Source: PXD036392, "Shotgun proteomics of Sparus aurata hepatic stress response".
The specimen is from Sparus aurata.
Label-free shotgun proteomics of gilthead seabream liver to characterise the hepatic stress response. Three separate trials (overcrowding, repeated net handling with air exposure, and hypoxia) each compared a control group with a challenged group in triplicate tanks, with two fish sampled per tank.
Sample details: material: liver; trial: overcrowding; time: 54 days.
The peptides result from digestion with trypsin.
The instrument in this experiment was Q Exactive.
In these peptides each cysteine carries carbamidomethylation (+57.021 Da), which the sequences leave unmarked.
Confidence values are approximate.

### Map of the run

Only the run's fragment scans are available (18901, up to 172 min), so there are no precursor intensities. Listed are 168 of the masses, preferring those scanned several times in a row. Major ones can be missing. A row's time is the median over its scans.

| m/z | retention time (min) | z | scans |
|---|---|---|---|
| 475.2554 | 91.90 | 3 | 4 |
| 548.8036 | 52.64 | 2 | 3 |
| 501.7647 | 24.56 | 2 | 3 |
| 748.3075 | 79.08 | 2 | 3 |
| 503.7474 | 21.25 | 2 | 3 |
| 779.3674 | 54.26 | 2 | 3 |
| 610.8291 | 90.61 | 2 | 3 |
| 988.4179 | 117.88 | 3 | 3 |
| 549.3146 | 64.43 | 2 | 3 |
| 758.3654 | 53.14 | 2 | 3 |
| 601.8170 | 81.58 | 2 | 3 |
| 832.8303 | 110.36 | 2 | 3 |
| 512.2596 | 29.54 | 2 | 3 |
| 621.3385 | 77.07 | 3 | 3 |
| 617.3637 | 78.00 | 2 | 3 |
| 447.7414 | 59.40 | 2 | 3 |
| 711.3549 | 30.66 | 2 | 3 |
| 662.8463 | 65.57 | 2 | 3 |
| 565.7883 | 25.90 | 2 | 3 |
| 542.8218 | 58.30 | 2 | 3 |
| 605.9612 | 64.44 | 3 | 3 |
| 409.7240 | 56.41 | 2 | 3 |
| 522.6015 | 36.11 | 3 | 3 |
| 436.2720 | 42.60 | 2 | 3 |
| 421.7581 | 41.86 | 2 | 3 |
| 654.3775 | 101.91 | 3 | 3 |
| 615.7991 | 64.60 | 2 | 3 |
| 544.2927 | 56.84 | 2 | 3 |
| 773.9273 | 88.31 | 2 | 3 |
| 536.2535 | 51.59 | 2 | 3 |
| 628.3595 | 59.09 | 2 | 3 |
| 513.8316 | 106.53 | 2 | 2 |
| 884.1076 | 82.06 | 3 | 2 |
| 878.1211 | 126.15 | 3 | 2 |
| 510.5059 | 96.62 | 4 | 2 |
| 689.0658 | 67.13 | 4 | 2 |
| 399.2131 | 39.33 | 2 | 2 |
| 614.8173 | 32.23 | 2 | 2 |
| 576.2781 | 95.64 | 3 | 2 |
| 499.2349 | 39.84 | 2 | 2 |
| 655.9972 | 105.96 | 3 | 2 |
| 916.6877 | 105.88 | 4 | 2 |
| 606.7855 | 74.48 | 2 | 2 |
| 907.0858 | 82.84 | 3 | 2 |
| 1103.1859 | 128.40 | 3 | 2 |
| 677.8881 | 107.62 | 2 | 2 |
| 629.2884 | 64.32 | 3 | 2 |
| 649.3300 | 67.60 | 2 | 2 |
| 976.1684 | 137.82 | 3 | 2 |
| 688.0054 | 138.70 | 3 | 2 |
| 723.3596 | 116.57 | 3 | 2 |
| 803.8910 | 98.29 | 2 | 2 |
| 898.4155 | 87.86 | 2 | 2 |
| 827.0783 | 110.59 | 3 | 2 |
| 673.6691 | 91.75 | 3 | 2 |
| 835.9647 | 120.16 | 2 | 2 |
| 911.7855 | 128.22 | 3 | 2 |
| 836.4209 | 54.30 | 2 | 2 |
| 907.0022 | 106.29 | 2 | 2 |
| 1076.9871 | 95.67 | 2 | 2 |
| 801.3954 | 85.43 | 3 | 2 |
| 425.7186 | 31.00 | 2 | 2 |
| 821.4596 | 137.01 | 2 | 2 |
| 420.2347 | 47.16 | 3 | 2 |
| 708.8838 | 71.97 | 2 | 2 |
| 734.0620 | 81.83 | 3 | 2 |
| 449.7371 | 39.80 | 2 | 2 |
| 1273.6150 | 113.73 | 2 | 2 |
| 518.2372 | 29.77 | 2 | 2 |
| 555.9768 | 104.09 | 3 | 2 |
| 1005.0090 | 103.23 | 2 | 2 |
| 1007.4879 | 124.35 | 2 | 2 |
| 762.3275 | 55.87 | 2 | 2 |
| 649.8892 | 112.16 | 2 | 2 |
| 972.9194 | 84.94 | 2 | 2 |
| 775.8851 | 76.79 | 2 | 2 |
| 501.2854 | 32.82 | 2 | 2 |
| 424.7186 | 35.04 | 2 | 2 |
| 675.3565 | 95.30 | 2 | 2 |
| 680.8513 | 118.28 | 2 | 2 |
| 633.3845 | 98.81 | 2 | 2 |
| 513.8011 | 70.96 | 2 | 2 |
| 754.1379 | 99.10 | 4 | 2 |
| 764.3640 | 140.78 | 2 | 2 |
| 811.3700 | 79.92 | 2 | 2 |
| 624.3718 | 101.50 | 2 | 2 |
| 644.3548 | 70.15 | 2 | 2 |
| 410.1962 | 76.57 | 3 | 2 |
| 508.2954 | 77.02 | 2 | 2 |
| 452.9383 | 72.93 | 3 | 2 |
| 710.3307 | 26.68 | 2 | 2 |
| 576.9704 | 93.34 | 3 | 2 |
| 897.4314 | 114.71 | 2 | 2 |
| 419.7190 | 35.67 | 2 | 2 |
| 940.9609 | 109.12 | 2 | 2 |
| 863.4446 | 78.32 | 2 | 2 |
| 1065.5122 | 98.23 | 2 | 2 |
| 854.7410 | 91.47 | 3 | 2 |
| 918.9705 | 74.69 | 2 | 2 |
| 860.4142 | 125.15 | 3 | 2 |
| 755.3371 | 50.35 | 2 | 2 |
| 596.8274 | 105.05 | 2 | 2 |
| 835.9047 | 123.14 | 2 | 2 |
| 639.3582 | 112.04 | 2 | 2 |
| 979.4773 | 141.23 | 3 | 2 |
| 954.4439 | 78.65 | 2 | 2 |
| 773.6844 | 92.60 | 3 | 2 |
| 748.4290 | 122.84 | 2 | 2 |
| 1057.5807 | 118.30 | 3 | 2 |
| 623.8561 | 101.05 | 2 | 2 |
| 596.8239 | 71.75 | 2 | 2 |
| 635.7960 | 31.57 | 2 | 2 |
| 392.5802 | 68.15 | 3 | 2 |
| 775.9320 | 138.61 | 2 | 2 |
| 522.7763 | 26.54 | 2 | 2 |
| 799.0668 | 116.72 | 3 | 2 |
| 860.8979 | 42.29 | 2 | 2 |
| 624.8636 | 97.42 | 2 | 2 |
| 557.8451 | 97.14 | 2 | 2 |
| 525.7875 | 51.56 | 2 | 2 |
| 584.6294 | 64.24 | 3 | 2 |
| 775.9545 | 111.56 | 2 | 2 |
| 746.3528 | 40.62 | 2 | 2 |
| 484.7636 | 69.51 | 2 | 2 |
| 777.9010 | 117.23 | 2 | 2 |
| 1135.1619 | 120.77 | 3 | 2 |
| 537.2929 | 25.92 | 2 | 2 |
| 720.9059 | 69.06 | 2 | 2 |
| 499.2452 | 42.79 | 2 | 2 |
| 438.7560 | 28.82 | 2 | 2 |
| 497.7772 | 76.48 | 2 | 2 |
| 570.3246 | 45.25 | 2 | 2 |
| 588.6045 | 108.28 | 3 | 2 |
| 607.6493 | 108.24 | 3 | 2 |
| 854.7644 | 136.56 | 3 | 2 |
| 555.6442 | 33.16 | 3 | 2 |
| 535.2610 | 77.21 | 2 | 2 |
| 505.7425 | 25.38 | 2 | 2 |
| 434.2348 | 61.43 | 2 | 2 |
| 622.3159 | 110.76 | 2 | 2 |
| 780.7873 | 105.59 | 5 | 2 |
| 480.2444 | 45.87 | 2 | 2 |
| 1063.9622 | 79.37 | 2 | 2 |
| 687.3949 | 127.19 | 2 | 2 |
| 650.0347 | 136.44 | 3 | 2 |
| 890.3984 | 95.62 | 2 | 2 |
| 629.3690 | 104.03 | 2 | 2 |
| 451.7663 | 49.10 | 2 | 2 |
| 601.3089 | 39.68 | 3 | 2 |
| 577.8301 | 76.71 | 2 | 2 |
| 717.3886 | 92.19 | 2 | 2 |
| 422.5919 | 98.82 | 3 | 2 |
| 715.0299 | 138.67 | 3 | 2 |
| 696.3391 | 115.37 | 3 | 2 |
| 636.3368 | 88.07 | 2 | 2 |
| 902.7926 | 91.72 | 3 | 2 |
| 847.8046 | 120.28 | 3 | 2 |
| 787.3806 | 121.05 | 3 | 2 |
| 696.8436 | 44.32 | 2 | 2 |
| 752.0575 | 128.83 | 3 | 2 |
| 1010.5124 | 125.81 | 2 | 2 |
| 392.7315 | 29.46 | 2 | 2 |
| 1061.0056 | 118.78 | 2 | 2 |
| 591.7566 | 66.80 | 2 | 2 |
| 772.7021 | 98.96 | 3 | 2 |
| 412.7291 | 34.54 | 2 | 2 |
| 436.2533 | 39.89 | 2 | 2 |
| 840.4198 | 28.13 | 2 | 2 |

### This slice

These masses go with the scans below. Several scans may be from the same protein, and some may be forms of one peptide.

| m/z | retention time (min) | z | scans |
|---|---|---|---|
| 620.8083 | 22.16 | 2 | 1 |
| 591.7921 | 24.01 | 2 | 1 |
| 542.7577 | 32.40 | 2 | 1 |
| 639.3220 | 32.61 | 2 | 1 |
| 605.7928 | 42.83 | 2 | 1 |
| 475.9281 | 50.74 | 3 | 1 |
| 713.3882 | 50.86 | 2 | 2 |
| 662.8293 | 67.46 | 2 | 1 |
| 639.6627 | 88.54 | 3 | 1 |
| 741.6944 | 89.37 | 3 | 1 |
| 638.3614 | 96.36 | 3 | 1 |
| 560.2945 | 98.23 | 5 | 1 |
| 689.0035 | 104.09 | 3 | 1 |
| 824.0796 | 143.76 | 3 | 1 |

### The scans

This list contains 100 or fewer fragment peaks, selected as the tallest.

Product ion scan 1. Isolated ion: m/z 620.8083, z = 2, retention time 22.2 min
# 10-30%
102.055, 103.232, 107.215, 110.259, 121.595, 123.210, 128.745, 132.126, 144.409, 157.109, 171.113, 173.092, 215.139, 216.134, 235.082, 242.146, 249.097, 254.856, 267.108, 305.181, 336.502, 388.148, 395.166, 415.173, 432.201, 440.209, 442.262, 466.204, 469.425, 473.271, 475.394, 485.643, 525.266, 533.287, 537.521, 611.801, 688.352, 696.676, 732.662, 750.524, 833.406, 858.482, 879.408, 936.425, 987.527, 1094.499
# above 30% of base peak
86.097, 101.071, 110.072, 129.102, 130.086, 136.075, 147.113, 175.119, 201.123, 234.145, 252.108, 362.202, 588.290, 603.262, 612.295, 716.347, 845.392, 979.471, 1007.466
Marked peaks:
  86.097 immonium L/I
  129.102 y_1-H2O
  130.086 y_1-NH3
  136.075 immonium Y
  147.113 y_1
  216.134 y_2-H2O
  234.145 y_2
  305.181 y_3
  362.202 y_4
  440.209 b_7++
  525.266 y_5
  603.262 b_5
  611.801 p-H2O++
  612.295 p-NH3++
  688.352 a_6
  716.347 b_6
  879.408 b_7
  936.425 b_8
  979.471 y_9-H2O
  1007.466 b_9
  1094.499 b_10
Candidate: RSNMNIYGASK
Probability correct: 99%
From: Microsomal triglyceride transfer protein (MTTP, A0A671WSY9)

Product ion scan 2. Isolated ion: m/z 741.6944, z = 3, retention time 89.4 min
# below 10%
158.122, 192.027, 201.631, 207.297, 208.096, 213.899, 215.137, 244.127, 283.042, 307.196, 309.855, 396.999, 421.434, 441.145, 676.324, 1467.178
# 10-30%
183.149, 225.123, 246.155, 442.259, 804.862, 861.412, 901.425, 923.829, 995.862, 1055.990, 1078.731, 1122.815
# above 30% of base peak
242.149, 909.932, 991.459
Marked peaks:
  225.123 b_2-NH3
  242.149 b_2
  246.155 y_2
  804.862 y_13++
  861.412 y_14++
  901.425 y_15-NH3++
  909.932 y_15++
  991.459 y_16++
Candidate: LQYPLEEFTRENAQEEAR
Probability correct: 90%
From: 4-aminobutyrate aminotransferase, mitochondrial (ABAT, A0A671UYV3)

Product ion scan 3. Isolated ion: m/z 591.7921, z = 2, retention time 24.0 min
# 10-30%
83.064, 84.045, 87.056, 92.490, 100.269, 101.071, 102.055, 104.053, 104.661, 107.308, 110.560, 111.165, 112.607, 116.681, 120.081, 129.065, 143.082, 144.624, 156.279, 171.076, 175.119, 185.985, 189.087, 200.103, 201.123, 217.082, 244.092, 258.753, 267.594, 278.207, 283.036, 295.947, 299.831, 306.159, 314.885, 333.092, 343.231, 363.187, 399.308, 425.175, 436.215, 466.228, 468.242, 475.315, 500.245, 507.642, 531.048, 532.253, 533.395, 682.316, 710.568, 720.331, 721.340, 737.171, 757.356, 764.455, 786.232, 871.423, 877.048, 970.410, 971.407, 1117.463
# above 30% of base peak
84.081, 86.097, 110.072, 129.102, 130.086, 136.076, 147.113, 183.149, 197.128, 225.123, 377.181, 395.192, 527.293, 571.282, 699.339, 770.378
Marked peaks:
  84.045 a_1
  84.081 immonium K-NH3
  86.097 immonium L/I
  101.071 immonium Q
  110.072 immonium H
  129.102 y_1-H2O
  130.086 y_1-NH3
  147.113 y_1
  197.128 a_2
  225.123 b_2
  363.187 y_3
  377.181 y_7-NH3++
  395.192 b_4-H2O
  425.175 internal AHTD
  436.215 y_8++
  466.228 b_5-H2O
  500.245 y_4
  571.282 y_5
  682.316 y_6-NH3
  699.339 y_6
  770.378 y_7
  871.423 y_8
Candidate: (-17.03)-QLSTAQAHTDK
Probability correct: 99%
From: EBP cholestenol delta-isomerase (EBP, A0A671W8V4)

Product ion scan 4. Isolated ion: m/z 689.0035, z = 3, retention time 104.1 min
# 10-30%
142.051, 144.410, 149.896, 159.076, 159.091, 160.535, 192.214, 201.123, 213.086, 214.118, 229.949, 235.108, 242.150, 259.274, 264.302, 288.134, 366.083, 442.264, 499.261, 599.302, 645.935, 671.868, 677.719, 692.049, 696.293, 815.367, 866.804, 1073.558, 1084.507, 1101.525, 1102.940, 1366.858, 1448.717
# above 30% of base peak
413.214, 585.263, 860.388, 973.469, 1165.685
Marked peaks:
  159.076 b_2
  235.108 internal SF
  242.150 internal LQ
  413.214 y_3
  585.263 y_5
  599.302 y_10-NH3++
  696.293 y_6-NH3
  860.388 y_7
  973.469 y_8
  1084.507 y_9-NH3
  1101.525 y_9
  1448.717 y_12
Candidate: GTTGTQASFLQLFQGDHEK
Probability correct: 90%
From: Adenylosuccinate lyase (ADSL, A0A671WJR6)

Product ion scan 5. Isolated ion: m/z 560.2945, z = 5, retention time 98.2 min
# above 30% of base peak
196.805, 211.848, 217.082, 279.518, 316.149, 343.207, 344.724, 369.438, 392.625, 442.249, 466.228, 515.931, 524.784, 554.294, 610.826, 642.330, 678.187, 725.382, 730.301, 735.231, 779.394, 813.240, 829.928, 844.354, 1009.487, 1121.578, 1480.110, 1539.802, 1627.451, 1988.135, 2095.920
Marked peaks:
  316.149 internal EVS
  343.207 y_3
  515.931 y_15+++
  610.826 y_12++
  642.330 y_6
  725.382 b_7
  779.394 y_7
  829.928 y_16++
  1121.578 y_11
Candidate: AAVKPEEVSEVIMGHVLTAGHGQNPAR
Probability correct: 90%
From: Acetyl-CoA acetyltransferase 2 (ACAT2, A0A671V261)

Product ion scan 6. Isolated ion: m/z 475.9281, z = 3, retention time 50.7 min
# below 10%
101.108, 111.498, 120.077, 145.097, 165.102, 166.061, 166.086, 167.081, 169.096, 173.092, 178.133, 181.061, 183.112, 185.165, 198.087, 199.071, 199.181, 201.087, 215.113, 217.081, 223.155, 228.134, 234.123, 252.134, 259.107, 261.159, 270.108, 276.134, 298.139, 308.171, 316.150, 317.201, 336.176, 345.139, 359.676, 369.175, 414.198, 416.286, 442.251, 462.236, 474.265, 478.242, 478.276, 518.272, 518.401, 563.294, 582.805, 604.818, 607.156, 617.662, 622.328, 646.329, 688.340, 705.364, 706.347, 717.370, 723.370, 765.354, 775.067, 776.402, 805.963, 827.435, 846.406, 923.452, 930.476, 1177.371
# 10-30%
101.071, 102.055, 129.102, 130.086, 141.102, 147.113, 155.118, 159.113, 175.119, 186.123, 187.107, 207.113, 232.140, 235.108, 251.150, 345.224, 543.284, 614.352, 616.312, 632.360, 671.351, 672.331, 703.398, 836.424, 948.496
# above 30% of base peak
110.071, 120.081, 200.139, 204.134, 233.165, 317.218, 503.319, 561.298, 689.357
Marked peaks:
  101.108 immonium K
  102.055 immonium E
  110.071 immonium H
  129.102 y_1-H2O
  130.086 y_1-NH3
  147.113 y_1
  159.113 y_3++
  186.123 y_2-H2O
  187.107 y_2-NH3
  200.139 a_2
  204.134 y_2
  228.134 b_2
  298.139 internal ESV-H2O
  308.171 y_6-NH3++
  316.150 internal ESV
  317.218 y_3
  416.286 y_4
  462.236 b_9++
  478.276 b_4
  503.319 y_5
  518.272 b_5-NH3
  543.284 y_11++
  614.352 y_6-H2O
  622.328 b_6
  632.360 y_6
  703.398 y_7
  705.364 b_7-H2O
  706.347 b_7-NH3
  723.370 b_7
  776.402 b_8-H2O
  923.452 b_9
  948.496 y_10
Candidate: NILHGSTAESVLGK
Probability correct: 99%
From: Microsomal triglyceride transfer protein (MTTP, A0A671WSY9)

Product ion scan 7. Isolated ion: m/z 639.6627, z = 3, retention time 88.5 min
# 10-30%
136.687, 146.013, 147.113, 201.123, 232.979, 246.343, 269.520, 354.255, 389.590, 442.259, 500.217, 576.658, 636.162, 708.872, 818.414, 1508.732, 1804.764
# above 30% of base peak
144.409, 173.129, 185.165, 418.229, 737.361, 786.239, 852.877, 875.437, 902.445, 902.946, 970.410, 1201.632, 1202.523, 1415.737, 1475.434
Marked peaks:
  147.113 y_1
  173.129 a_2
  201.123 b_2
  418.229 y_4
  442.259 internal VWR
  875.437 y_7
  902.445 y_16++
  902.946 y_16++ iso1
  1201.632 y_10
  1415.737 y_12
Candidate: ISSDVDVNLVWRDPSSK
Probability correct: 90%
From: Microsomal triglyceride transfer protein (MTTP, A0A671WSY9)

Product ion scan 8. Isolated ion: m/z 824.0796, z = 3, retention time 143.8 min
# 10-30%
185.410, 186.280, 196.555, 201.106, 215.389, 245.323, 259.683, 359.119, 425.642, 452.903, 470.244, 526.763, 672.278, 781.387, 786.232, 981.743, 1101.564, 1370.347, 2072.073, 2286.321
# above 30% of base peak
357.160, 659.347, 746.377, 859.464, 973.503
Marked peaks: none
Candidate: no confident match

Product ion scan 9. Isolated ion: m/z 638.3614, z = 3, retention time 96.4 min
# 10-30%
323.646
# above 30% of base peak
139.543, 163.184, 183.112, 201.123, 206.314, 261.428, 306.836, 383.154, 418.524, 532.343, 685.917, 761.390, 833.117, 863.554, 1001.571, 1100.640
Marked peaks:
  201.123 a_2
  383.154 b_4-H2O
  532.343 y_5
  1001.571 y_10
  1100.640 y_11
Candidate: EVGDVSILVNNAGIVTGKK
Probability correct: 60%
From: Short chain dehydrogenase/reductase family 16C, member 5a (SDR16C5, A0A671UCQ9), if the peptide is right

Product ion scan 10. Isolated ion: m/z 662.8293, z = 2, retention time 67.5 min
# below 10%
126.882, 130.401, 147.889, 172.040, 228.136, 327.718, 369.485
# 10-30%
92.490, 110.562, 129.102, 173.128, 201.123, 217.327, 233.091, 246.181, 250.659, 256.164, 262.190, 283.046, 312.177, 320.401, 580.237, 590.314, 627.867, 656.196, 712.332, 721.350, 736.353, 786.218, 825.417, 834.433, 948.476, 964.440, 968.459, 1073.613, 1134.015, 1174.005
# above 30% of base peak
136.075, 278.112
Marked peaks:
  129.102 y_1-H2O
  136.075 immonium Y
  246.181 y_2
  278.112 b_2
  590.314 y_5
  721.350 y_6
  834.433 y_7
  948.476 y_8
Candidate: YNVNLMTNEVK
Probability correct: 99%
From: Microsomal triglyceride transfer protein (MTTP, A0A671WSY9)

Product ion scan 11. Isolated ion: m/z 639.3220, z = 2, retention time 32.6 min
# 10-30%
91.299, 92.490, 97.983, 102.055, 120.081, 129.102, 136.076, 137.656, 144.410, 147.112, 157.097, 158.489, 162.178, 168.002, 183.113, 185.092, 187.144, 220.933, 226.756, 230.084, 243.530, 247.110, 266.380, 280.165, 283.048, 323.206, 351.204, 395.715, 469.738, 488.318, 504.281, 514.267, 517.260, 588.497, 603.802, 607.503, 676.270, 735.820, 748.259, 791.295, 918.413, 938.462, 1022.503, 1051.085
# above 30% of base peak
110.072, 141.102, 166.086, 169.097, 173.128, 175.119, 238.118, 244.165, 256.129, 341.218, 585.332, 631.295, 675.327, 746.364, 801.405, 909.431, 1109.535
Marked peaks: none
Candidate: none found

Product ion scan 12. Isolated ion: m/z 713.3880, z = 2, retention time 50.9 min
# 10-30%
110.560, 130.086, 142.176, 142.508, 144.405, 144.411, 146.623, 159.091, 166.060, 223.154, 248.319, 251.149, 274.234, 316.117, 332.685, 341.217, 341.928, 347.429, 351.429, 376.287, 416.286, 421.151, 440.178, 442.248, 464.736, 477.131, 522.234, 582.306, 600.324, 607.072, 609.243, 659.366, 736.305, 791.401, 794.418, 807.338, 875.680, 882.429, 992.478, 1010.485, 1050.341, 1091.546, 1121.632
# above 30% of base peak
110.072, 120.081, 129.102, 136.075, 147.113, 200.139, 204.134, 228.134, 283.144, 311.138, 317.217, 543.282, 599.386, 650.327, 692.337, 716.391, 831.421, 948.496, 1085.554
Same neutral mass as scan 6, at another charge and at about the same time. Shared peaks include that scan's b_2, y_1, y_2, y_3, y_4, y_10 and y_11++.
Marked peaks:
  110.072 immonium H
  129.102 y_1-H2O
  130.086 y_1-NH3
  147.113 y_1
  200.139 a_2
  204.134 y_2
  228.134 b_2
  317.217 y_3
  341.217 b_3
  416.286 y_4
  543.282 y_11++
  794.418 b_8
  948.496 y_10
  992.478 b_10-H2O
  1010.485 b_10
  1085.554 y_11
  1091.546 b_11-H2O
Candidate: NILHGSTAESVLGK
Probability correct: 99%
From: Microsomal triglyceride transfer protein (MTTP, A0A671WSY9)

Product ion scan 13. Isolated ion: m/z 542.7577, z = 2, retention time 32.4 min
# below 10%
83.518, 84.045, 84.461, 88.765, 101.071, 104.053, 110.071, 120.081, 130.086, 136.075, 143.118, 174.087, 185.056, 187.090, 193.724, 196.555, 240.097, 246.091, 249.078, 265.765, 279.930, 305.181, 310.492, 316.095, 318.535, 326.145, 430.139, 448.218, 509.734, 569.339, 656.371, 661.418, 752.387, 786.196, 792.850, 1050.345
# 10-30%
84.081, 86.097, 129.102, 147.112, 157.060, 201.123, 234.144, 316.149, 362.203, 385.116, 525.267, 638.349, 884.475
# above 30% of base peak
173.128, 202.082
Against scan 1, the neutral mass is about 156.10 Da lighter. Shared peaks include scan 1's y_1, y_2, y_3, y_4 and y_5.
Marked peaks:
  84.081 immonium K-NH3
  86.097 immonium L/I
  104.053 immonium M
  129.102 y_1-H2O
  130.086 y_1-NH3
  136.075 immonium Y
  147.112 y_1
  174.087 a_2
  185.056 b_2-NH3
  202.082 b_2
  234.144 y_2
  305.181 y_3
  316.095 b_3-NH3
  362.203 y_4
  430.139 b_4-NH3
  448.218 internal NIYG
  525.267 y_5
  638.349 y_6
  752.387 y_7
Candidate: SNMNIYGASK
Probability correct: 99%
From: Microsomal triglyceride transfer protein (MTTP, A0A671WSY9)

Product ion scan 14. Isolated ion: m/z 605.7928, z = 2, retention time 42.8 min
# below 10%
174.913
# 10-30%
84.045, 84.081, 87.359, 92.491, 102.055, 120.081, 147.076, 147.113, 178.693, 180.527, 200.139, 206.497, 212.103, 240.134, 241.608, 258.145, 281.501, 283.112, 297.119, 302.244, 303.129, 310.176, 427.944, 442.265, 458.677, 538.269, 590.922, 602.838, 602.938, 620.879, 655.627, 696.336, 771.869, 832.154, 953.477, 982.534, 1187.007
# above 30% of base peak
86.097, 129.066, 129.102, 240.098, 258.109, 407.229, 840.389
Marked peaks:
  84.045 immonium E-H2O
  84.081 immonium K-NH3
  86.097 immonium L/I
  102.055 a_1
  129.102 y_1-H2O
  147.113 y_1
  240.098 b_2-H2O
  240.134 internal IGS-H2O
  258.109 b_2
  258.145 internal IGS
  303.129 internal GSSA
  310.176 y_2
  407.229 y_3
  538.269 y_4
  696.336 y_6
  840.389 y_8
  953.477 y_9
Candidate: EQIGSSAMPYK
Probability correct: 99%
From: Adenylosuccinate lyase (ADSL, A0A671WJR6)

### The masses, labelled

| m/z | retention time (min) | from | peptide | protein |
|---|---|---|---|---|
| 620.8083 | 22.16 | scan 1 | RSNMNIYGASK | MTTP |
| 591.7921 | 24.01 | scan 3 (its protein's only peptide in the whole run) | (-17.03)-QLSTAQAHTDK | EBP (rests on one peptide) |
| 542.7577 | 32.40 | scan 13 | SNMNIYGASK | MTTP |
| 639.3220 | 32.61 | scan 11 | unlabelled | - |
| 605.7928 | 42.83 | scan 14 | EQIGSSAMPYK | ADSL |
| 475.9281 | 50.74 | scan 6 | NILHGSTAESVLGK | MTTP |
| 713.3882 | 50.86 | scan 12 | NILHGSTAESVLGK | MTTP |
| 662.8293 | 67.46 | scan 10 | YNVNLMTNEVK | MTTP |
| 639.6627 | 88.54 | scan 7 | ISSDVDVNLVWRDPSSK | MTTP |
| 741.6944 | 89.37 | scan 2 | LQYPLEEFTRENAQEEAR | ABAT |
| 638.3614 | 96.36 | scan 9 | EVGDVSILVNNAGIVTGKK (uncertain) | SDR16C5, if the peptide is right |
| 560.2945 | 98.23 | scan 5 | AAVKPEEVSEVIMGHVLTAGHGQNPAR | ACAT2 |
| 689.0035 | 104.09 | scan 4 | GTTGTQASFLQLFQGDHEK | ADSL |
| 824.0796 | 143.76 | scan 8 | unlabelled | - |

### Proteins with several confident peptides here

- Scans 1, 6, 7, 10, 12 and 13: 5 peptides of Microsomal triglyceride transfer protein (MTTP, A0A671WSY9). These scans cover residues 65-81, 106-119, 517-527 and 651-661 of its 893 residues.
- Scans 4 and 14: 2 peptides of Adenylosuccinate lyase (ADSL, A0A671WJR6). These scans cover residues 220-238 and 305-315 of its 504 residues.